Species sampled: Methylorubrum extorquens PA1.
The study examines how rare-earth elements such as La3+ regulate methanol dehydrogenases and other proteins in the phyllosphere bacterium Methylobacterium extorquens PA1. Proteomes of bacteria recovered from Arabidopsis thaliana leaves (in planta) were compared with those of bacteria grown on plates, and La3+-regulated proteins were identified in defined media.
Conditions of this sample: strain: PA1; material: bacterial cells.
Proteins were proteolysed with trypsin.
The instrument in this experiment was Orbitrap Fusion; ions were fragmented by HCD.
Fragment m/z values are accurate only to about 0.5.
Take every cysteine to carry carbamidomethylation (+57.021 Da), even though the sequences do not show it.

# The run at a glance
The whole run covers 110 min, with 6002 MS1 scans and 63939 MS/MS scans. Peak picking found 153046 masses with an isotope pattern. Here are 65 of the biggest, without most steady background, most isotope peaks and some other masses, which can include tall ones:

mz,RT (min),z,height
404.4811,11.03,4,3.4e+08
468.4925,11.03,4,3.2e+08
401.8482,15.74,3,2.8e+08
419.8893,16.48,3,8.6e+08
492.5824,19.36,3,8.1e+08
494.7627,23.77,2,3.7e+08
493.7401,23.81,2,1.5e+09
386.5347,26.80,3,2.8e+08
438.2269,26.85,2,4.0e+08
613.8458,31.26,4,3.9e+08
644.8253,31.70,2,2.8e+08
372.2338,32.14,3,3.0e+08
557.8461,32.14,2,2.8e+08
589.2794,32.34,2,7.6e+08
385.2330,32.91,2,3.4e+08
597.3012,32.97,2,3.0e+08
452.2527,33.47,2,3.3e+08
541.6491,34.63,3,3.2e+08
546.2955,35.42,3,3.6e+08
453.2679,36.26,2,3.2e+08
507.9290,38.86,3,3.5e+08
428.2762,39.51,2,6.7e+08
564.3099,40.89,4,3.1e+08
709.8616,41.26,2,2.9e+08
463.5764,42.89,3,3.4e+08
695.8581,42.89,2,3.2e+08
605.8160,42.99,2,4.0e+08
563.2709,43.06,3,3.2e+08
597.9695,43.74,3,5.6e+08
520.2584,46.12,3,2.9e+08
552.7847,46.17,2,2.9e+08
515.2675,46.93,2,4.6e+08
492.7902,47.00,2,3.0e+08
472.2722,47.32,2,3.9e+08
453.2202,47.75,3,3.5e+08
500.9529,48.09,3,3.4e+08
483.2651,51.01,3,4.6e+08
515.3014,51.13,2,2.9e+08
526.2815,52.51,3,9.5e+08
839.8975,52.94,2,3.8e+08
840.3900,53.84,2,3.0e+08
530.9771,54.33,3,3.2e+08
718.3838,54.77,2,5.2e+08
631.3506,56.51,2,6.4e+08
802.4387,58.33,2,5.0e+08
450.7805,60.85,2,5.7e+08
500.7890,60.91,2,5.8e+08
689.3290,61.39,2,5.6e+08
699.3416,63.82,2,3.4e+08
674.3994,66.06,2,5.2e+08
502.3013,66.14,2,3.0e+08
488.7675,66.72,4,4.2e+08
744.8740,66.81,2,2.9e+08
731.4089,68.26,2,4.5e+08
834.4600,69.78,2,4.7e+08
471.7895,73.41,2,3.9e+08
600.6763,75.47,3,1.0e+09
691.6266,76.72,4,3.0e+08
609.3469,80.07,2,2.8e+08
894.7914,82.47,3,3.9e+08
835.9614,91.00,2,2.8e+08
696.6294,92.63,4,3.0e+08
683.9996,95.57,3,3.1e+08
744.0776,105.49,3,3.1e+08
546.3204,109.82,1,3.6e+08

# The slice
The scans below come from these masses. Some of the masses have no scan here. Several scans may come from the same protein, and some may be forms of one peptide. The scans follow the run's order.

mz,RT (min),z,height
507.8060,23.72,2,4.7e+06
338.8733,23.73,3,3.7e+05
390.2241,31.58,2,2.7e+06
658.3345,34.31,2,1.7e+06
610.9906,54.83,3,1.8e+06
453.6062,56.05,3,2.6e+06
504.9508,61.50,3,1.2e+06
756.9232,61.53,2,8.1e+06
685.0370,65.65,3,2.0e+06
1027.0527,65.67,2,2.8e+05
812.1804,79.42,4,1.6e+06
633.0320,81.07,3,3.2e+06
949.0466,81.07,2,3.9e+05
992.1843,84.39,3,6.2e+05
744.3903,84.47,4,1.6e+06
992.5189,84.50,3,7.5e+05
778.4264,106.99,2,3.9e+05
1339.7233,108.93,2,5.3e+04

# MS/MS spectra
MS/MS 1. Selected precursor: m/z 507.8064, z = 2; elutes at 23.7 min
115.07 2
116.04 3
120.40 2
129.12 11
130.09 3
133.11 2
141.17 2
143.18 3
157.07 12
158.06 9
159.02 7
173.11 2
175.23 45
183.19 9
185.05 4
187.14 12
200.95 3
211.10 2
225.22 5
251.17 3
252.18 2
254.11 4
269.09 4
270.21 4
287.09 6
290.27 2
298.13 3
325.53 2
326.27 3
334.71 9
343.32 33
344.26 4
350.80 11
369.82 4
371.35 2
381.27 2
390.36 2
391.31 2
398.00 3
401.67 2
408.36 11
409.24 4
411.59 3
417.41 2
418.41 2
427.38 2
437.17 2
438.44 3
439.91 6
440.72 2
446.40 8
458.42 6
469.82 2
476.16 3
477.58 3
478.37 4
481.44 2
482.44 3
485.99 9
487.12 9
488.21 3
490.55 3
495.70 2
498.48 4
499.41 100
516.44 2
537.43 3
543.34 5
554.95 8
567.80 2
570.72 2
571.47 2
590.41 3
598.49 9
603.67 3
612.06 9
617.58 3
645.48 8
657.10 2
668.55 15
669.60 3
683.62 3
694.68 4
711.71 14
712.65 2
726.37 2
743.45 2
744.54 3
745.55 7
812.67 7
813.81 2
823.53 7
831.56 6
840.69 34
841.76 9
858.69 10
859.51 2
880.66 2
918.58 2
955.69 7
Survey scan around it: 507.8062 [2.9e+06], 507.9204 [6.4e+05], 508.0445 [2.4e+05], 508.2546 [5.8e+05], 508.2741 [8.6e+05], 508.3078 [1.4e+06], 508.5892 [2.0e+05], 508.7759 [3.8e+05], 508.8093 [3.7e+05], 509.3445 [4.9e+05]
Candidate peptides:
* RLQTVLER 0.99
Identified fragments: [(175.23, "y1"), (840.69, "b7"), (711.71, "b6"), (129.12, "a1"), (858.69, "y7"), (598.49, "b5"), (841.76, "b7 iso1"), (745.55, "y6"), (498.48, "y4-H2O"), (617.58, "y5"), (482.44, "b4-NH3"), (712.65, "b6 iso1"), (381.27, "b3-NH3"), (417.41, "y3"), (516.44, "y4"), (859.51, "y7 iso1"), (481.44, "b4-H2O")]

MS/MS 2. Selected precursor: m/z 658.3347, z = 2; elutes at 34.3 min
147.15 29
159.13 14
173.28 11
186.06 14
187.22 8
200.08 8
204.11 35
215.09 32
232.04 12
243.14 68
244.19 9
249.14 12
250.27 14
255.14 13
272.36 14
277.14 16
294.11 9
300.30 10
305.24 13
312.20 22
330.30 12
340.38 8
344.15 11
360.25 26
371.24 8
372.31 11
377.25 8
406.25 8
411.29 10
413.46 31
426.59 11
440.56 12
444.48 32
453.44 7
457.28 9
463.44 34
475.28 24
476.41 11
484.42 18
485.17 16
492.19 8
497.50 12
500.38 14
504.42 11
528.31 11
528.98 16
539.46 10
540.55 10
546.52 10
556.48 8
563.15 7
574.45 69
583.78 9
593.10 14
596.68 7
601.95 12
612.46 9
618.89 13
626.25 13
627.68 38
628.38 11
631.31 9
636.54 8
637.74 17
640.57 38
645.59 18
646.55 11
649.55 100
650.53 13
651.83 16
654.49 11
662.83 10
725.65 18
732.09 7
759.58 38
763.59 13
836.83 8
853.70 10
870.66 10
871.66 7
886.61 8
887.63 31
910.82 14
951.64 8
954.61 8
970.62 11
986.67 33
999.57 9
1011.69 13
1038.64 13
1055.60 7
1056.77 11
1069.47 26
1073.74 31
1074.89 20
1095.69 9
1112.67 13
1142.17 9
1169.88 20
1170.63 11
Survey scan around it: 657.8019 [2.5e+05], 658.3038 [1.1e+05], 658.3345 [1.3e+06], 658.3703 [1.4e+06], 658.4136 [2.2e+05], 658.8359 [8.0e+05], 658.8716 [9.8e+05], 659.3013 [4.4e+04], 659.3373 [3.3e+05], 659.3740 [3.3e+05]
Candidate peptides:
* IESVQNAVDQGR 0.99
Identified fragments: [(649.55, "precursor-H2O++"), (574.45, "y5"), (243.14, "b2"), (759.58, "y7"), (986.67, "y9"), (215.09, "a2"), (444.48, "y8++"), (887.63, "y8"), (1073.74, "y10"), (360.25, "y3"), (475.28, "y4"), (312.20, "b3-H2O"), (1074.89, "y10 iso1"), (645.59, "y6"), (601.95, "y11++"), (330.30, "b3"), (654.49, "b6-NH3"), (539.46, "b5-H2O"), (411.29, "b4-H2O"), (556.48, "y5-H2O"), (1055.60, "y10-H2O")]

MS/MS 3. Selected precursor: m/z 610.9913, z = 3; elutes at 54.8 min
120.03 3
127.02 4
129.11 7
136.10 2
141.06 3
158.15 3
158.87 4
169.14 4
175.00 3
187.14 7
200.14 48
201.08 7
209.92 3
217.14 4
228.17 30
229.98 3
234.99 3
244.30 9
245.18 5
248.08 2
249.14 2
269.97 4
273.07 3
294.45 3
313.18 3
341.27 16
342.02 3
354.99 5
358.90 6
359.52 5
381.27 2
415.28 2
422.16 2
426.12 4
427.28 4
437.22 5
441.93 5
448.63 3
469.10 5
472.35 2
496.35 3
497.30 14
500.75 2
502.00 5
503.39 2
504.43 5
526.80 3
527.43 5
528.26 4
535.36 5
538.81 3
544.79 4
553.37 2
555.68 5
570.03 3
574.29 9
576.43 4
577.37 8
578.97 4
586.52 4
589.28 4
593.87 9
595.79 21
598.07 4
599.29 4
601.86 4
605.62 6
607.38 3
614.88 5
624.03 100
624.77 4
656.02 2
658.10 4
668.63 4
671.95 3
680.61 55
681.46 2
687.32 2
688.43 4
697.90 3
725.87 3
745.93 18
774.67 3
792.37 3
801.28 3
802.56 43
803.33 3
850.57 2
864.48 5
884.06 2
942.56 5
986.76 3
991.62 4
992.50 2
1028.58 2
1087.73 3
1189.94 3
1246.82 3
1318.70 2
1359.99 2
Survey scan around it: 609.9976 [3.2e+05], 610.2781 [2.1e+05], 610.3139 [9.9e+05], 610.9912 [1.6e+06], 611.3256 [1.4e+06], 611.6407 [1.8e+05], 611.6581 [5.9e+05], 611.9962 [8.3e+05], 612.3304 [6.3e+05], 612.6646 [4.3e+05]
Candidate peptides:
* NILMIGPTGCGKTEIAR 0.99
Identified fragments: [(624.03, "y12++"), (680.61, "y13++"), (200.14, "a2"), (802.56, "y15++"), (228.17, "b2"), (595.79, "y11++"), (745.93, "y14++"), (341.27, "b3"), (589.28, "y5"), (991.62, "y9"), (496.35, "y9++"), (175.00, "y1"), (992.50, "y9 iso1"), (472.35, "b4")]

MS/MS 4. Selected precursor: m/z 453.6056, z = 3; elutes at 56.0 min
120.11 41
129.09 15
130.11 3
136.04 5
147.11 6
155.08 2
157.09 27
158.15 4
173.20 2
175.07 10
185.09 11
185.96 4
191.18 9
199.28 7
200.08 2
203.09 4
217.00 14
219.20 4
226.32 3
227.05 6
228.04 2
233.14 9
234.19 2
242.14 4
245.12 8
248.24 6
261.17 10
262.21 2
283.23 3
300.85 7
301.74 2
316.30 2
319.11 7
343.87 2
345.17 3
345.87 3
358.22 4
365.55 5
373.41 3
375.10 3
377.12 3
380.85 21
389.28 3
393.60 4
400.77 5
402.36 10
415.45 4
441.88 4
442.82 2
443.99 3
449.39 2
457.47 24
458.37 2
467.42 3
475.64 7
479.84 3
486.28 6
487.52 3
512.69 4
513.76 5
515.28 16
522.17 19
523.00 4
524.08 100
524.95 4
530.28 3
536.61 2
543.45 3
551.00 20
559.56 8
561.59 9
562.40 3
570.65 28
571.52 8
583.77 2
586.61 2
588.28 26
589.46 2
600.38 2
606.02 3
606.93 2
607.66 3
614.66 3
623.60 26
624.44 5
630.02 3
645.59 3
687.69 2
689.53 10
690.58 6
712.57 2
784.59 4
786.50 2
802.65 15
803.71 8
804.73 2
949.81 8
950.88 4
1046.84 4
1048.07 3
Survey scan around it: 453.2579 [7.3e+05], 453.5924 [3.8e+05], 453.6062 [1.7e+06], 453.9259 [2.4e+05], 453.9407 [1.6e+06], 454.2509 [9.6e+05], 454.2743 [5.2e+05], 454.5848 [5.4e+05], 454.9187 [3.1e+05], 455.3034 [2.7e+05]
Candidate peptides:
* LAGAPFLKIEATK 0.99
Identified fragments: [(524.08, "y9++"), (120.11, "imm. F"), (157.09, "a2 or b4++"), (588.28, "y11++"), (623.60, "y12++"), (802.65, "y7"), (129.09, "y1-H2O"), (185.09, "b2"), (689.53, "y6"), (561.59, "y5"), (803.71, "y7 iso1"), (559.56, "y10++"), (949.81, "y8"), (248.24, "y2"), (690.58, "y6 iso1"), (950.88, "y8 iso1"), (1046.84, "y9"), (562.40, "y5 iso1")]

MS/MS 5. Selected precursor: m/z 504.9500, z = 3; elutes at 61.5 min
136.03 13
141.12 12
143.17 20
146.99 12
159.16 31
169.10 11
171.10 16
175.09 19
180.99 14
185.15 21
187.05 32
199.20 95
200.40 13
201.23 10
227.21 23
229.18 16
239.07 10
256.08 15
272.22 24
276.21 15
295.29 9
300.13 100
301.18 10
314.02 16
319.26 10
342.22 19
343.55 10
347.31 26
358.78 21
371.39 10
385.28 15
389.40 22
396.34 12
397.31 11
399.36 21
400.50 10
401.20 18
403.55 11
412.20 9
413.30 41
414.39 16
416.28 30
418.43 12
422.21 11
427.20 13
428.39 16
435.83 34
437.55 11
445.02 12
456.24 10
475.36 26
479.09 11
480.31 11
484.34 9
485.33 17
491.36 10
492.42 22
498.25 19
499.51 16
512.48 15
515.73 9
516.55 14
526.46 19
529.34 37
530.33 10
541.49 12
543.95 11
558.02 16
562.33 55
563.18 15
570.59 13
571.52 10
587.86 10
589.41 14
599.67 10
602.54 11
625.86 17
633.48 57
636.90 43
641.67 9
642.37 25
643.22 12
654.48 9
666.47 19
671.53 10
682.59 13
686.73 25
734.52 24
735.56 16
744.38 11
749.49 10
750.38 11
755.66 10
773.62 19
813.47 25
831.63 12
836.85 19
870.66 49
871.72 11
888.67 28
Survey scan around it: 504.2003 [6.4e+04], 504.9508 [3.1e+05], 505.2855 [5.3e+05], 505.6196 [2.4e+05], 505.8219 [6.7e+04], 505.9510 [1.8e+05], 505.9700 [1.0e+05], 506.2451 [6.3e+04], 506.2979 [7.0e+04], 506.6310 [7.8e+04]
Candidate peptides:
* ILDALVGPTASQATR 0.99
Identified fragments: [(199.20, "a2"), (633.48, "y6"), (562.33, "y5"), (413.30, "b4"), (416.28, "y8++"), (888.67, "y9"), (347.31, "y3"), (475.36, "y4"), (734.52, "y7"), (227.21, "b2"), (175.09, "y1"), (526.46, "b5"), (414.39, "b4 iso1"), (563.18, "y5 iso1"), (276.21, "y2"), (682.59, "b7"), (831.63, "y8"), (445.02, "y9++")]

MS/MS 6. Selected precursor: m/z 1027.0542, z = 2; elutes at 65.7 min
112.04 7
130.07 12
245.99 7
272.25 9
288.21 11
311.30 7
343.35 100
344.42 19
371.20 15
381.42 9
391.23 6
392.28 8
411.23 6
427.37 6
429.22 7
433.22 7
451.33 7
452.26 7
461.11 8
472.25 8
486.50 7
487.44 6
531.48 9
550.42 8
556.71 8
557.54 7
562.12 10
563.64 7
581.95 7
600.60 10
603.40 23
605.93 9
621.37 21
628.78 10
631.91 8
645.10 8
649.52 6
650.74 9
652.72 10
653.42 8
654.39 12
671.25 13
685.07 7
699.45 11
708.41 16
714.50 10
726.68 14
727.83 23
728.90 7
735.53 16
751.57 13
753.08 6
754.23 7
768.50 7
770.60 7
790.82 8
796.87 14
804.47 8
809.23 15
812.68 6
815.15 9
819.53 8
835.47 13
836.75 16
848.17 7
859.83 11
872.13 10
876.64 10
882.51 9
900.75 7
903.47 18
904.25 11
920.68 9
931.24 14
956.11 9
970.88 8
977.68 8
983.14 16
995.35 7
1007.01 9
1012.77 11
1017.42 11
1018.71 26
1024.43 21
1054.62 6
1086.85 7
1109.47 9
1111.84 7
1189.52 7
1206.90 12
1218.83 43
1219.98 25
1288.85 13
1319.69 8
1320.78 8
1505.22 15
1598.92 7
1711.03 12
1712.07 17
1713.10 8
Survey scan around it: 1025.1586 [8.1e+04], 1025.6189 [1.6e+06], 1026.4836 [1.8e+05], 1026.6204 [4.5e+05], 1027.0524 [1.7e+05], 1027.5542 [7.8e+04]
Candidate peptides:
* ATYDVALTPTHDQALIPVK 0.99
Identified fragments: [(343.35, "y3"), (1218.83, "y11"), (1219.98, "y11 iso1"), (603.40, "b6-H2O"), (621.37, "b6"), (835.47, "b8"), (751.57, "y7-NH3"), (130.07, "y1-NH3"), (1711.03, "b16"), (859.83, "y16++"), (1319.69, "y12"), (1320.78, "y12 iso1"), (550.42, "b5"), (433.22, "b4-H2O"), (768.50, "y7"), (451.33, "b4")]

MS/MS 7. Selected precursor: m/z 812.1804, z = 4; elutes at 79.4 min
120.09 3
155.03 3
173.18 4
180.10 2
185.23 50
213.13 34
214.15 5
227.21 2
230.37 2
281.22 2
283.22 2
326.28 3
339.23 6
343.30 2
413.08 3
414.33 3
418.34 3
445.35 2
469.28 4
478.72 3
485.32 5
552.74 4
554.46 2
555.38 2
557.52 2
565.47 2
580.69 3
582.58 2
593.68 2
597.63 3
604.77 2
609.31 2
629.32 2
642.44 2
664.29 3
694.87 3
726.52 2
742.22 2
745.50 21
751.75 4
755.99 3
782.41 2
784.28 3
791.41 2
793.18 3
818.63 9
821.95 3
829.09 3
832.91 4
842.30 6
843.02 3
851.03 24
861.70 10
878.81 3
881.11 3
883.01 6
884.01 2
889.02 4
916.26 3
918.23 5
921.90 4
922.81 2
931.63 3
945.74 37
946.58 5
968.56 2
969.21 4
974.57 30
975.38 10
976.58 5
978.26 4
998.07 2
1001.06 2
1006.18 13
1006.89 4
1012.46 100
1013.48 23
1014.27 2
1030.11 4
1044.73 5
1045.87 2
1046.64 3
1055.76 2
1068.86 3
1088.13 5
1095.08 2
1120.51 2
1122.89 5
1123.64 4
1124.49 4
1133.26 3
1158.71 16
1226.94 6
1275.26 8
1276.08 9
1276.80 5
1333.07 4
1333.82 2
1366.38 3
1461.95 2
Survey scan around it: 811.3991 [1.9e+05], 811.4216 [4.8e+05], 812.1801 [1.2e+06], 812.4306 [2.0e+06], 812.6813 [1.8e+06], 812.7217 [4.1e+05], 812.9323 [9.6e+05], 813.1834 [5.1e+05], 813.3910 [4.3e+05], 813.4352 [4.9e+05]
Candidate peptides:
* LVLSGLNPHAGESGTMGTEDRDVLAPAVAVLR 0.85
* something unlisted 0.15
Identified fragments: [(185.23, "a2"), (213.13, "b2"), (974.57, "a10 or y29+++"), (1006.18, "y30-H2O+++ or y30-NH3+++"), (861.70, "b18++"), (1275.26, "y25++"), (931.63, "b9"), (326.28, "b3")]

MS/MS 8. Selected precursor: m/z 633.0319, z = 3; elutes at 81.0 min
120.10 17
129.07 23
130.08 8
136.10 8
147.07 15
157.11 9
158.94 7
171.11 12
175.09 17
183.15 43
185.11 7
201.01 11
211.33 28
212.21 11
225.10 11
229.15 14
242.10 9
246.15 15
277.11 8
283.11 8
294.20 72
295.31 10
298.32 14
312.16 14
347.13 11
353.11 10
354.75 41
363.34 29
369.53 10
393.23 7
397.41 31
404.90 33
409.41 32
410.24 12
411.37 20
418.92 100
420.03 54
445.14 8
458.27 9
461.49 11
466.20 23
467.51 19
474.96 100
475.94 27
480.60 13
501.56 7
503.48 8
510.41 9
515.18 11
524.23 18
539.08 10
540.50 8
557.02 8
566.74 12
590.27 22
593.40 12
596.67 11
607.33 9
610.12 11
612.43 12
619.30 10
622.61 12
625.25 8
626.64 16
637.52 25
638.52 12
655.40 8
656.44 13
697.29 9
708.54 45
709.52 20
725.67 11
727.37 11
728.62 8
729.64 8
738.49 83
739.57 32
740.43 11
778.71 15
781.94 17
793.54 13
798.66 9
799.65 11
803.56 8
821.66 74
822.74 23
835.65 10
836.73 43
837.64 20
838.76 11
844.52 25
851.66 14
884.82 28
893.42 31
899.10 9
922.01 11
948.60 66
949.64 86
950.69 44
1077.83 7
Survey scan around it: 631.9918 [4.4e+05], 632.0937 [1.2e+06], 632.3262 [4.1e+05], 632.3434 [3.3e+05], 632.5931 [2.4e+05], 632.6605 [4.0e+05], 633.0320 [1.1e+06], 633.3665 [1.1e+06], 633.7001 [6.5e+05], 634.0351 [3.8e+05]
Candidate peptides:
* LPIRVELQPLTVEDFK 0.99
Identified fragments: [(474.96, "y8++"), (949.64, "b8"), (738.49, "y6"), (821.66, "b7"), (294.20, "y2"), (948.60, "y8"), (708.54, "b6"), (950.69, "b8 iso1"), (183.15, "a2"), (354.75, "b6++"), (739.57, "y6 iso1"), (409.41, "y3"), (211.33, "b2"), (637.52, "y5"), (822.74, "b7 iso1"), (411.37, "b7++"), (524.23, "b9++"), (120.10, "imm. F"), (147.07, "y1"), (851.66, "y7"), (638.52, "y5 iso1"), (410.24, "y3 iso1"), (539.08, "y9++"), (803.56, "b7-H2O")]

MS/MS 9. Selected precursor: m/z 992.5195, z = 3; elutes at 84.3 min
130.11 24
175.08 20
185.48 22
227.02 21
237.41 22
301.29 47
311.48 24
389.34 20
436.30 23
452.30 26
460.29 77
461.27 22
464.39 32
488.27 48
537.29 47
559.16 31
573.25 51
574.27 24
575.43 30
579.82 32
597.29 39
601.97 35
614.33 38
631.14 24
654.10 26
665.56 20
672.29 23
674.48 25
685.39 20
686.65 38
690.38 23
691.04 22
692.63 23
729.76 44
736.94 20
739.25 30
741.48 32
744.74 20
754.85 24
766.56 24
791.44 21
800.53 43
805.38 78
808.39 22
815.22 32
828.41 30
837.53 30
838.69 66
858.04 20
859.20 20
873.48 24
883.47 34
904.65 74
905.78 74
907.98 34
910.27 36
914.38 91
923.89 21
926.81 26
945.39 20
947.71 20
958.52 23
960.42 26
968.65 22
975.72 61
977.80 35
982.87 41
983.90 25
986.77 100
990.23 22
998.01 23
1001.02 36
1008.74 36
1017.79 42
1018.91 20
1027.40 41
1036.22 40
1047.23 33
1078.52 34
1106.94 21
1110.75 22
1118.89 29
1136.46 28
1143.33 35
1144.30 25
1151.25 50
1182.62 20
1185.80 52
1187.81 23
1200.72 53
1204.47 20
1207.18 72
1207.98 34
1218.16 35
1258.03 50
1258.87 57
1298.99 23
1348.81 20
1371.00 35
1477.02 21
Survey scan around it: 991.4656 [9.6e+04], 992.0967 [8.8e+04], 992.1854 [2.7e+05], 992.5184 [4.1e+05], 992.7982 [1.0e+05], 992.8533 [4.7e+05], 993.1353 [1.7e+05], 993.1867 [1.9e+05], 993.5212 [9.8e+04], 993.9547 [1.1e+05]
Candidate peptides:
* RITVAEAYAPLIAEESDKLVDDDALTR with an M+1 precursor 0.99
Identified fragments: [(805.38, "y7"), (460.29, "y4"), (904.65, "y8 or b8"), (975.72, "b9"), (1200.72, "b22++"), (1185.80, "b11"), (1017.79, "y9"), (1036.22, "y19++ or b19++"), (1143.33, "b21++"), (741.48, "b7"), (739.25, "y13++"), (575.43, "y5"), (674.48, "y12++"), (631.14, "y11++"), (1298.99, "b12"), (690.38, "y6"), (461.27, "y4 iso1"), (1477.02, "y13"), (389.34, "y3"), (947.71, "a9"), (175.08, "y1"), (858.04, "b16++"), (1018.91, "y9 iso1")]

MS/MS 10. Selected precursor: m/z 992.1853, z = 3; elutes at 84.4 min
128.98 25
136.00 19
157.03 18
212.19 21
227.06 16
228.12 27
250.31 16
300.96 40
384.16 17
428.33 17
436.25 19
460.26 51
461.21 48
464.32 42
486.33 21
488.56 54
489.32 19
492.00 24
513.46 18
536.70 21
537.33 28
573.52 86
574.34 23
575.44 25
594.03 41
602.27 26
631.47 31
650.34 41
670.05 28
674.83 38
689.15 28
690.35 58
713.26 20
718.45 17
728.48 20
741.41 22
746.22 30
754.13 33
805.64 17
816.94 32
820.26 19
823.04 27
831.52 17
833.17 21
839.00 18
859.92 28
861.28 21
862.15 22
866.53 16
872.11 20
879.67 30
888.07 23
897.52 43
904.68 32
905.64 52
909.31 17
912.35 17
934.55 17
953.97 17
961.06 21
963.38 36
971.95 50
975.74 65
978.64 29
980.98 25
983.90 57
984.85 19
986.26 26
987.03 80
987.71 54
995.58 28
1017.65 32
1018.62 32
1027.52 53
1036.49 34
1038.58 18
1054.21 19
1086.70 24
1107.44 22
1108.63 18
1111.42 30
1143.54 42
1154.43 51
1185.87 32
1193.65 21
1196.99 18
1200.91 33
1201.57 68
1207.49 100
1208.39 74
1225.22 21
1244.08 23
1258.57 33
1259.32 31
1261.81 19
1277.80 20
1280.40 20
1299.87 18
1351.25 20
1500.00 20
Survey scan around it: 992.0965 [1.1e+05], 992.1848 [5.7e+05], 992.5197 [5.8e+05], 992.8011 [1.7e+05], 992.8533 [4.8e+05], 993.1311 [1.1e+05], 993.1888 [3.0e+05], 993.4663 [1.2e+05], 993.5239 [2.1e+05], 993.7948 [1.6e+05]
Candidate peptides:
* RITVAEAYAPLIAEESDKLVDDDALTR 0.99
Identified fragments: [(573.52, "y10++"), (690.35, "y6"), (488.56, "b9++"), (460.26, "y4"), (1143.54, "b21++"), (1036.49, "y19++ or b19++"), (1200.91, "b22++"), (1258.57, "b23++"), (1017.65, "y9"), (904.68, "y8 or b8"), (986.26, "precursor-H2O+++"), (575.44, "y5"), (741.41, "b7"), (136.00, "imm. Y"), (157.03, "y1-H2O"), (839.00, "y15++"), (805.64, "b15-H2O++ or y7")]

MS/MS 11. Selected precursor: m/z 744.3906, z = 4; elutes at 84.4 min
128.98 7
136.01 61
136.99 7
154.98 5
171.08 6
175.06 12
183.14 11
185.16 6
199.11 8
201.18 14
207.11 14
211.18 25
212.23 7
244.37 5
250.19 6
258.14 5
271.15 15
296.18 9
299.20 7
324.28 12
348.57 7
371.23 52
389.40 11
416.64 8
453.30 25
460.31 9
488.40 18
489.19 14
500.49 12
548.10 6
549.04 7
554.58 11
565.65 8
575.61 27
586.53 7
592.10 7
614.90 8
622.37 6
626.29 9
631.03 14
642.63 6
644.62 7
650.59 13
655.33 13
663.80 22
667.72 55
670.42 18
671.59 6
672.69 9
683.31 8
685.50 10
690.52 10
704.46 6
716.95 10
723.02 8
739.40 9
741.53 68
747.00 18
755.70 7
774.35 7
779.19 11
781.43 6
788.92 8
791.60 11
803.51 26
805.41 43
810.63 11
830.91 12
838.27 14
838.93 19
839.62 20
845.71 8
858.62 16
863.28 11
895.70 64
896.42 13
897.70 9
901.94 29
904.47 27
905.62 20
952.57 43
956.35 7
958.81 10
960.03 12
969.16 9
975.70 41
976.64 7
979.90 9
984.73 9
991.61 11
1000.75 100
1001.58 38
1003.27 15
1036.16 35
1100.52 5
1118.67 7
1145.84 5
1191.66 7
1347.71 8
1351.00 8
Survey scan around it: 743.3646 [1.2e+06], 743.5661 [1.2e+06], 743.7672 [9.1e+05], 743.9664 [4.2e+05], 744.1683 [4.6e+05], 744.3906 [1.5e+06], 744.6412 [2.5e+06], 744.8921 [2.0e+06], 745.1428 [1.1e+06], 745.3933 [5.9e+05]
The same neutral mass as scan 10, at another charge and at about the same time. Recurring here: that scan's b7, b9++, y4, y6 and y15++.
Candidate peptides:
* RITVAEAYAPLIAEESDKLVDDDALTR 0.99
Identified fragments: [(1000.75, "y18++"), (741.53, "b7"), (895.70, "y16++"), (136.01, "imm. Y"), (667.72, "y18+++"), (371.23, "b3"), (805.41, "y7"), (975.70, "b9"), (1036.16, "y19++ or b19++"), (904.47, "y8"), (803.51, "y14++"), (905.62, "y8 iso1"), (838.93, "y15++"), (670.42, "b6"), (488.40, "b9++"), (271.15, "b5++"), (631.03, "y11++"), (175.06, "y1"), (389.40, "y3"), (991.61, "y18-H2O++"), (690.52, "y6"), (685.50, "b13++"), (460.31, "y4"), (979.90, "b18++"), (1347.71, "y12"), (976.64, "b9 iso1"), (1191.66, "b22-H2O++"), (671.59, "b6 iso1"), (258.14, "y2-H2O")]

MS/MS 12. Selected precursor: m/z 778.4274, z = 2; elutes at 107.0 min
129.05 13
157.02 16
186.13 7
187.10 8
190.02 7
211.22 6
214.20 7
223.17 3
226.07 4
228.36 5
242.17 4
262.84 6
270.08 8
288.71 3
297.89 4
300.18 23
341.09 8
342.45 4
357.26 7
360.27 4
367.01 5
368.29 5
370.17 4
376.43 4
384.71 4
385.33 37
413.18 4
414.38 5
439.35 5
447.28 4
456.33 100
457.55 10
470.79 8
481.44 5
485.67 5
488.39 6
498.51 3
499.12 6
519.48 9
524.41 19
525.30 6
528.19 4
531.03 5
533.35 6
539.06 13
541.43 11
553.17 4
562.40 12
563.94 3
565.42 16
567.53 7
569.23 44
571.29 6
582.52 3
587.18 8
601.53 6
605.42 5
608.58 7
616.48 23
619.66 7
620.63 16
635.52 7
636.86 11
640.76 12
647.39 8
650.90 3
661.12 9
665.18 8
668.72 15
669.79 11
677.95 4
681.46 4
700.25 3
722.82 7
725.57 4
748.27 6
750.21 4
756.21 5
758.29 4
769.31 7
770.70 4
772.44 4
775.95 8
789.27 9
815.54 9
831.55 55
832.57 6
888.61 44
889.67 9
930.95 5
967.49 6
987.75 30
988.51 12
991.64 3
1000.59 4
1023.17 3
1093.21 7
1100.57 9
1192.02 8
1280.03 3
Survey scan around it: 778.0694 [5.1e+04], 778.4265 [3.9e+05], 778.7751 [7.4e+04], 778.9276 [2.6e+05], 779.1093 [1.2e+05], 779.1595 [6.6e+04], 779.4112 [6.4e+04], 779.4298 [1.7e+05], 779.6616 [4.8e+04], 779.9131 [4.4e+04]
Against scan 5, this peptide measures about 43.01 Da heavier. Recurring here: that scan's y5, y8 and y9. Moved by the same mass: that scan's b2 to 270.08, b4 to 456.33, b5 to 569.23, b7 to 725.57.
Candidate peptides:
* (carb)-ILDALVGPTASQATR 0.90
Identified fragments: [(456.33, "b4"), (831.55, "y8"), (888.61, "y9"), (569.23, "b5"), (385.33, "b3"), (987.75, "y10"), (616.48, "y6-NH3"), (157.02, "b1"), (668.72, "b6"), (129.05, "a1"), (562.40, "y5"), (541.43, "a5"), (1100.57, "y11"), (889.67, "y9 iso1"), (270.08, "b2"), (357.26, "a3"), (832.57, "y8 iso1"), (725.57, "b7")]

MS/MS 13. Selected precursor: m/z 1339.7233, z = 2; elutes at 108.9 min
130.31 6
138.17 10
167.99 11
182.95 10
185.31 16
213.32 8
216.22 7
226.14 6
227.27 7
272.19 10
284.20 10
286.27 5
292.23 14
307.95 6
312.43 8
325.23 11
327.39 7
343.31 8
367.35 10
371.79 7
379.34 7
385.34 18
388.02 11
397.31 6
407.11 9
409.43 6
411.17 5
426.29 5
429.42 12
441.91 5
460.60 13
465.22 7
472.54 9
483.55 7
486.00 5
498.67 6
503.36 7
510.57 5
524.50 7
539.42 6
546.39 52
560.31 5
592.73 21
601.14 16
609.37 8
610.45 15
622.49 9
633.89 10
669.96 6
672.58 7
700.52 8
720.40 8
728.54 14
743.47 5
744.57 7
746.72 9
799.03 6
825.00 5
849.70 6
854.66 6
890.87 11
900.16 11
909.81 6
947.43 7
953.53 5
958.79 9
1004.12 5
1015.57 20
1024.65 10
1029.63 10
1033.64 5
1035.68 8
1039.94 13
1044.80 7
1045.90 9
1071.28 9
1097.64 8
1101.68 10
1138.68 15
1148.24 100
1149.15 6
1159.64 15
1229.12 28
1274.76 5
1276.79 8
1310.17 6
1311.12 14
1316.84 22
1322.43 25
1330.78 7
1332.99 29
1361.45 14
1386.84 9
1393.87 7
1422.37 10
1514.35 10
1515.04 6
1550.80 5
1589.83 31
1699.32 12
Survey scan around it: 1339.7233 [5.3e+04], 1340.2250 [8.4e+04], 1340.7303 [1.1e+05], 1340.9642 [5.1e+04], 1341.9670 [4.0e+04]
Candidate peptides:
* VIATPGAPDSANAGAIVESITAAVDLVR 0.90
Identified fragments: [(385.34, "b4"), (185.31, "a2"), (610.45, "b7"), (367.35, "b4-H2O"), (284.20, "b3"), (1276.79, "b15-NH3"), (213.32, "b2"), (1044.80, "y10"), (1330.78, "precursor-H2O++"), (672.58, "y6"), (539.42, "b6"), (743.47, "y7")]

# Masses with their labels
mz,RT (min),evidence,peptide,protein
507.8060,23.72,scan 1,RLQTVLER,hslU
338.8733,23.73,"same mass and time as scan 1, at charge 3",RLQTVLER,hslU
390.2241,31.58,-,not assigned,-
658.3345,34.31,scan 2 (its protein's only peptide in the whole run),IESVQNAVDQGR,FAD-dependent oxidoreductase (A0AAX3WH97) (rests on one peptide)
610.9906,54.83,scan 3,NILMIGPTGCGKTEIAR,hslU
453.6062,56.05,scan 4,LAGAPFLKIEATK,hslU
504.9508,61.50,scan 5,ILDALVGPTASQATR,hslU
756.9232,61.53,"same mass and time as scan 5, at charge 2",ILDALVGPTASQATR,hslU
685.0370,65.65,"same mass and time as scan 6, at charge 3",ATYDVALTPTHDQALIPVK,pdxA
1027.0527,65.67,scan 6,ATYDVALTPTHDQALIPVK,pdxA
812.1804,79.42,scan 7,LVLSGLNPHAGESGTMGTEDRDVLAPAVAVLR,pdxA
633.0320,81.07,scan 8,LPIRVELQPLTVEDFK,hslU
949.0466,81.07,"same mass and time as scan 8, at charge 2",LPIRVELQPLTVEDFK,hslU
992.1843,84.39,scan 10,RITVAEAYAPLIAEESDKLVDDDALTR,hslU
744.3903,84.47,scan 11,RITVAEAYAPLIAEESDKLVDDDALTR,hslU
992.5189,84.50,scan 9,RITVAEAYAPLIAEESDKLVDDDALTR with an M+1 precursor,hslU
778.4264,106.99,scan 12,(carb)-ILDALVGPTASQATR,hslU
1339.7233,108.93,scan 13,VIATPGAPDSANAGAIVESITAAVDLVR,pdxA

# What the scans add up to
- Scans 1, 3, 4, 5, 8, 9, 10, 11 and 12: 6 peptides of ATP-dependent protease ATPase subunit HslU (hslU, A9W0F3, Methylorubrum extorquens). These scans cover residues 52-68, 73-85, 131-145, 209-235, 320-335 and 388-395 of its 437 residues.
- Scans 6, 7 and 13: 3 peptides of 4-hydroxythreonine-4-phosphate dehydrogenase (pdxA, A9VXC3, Methylorubrum extorquens). These scans cover residues 87-114, 213-244 and 266-284 of its 349 residues.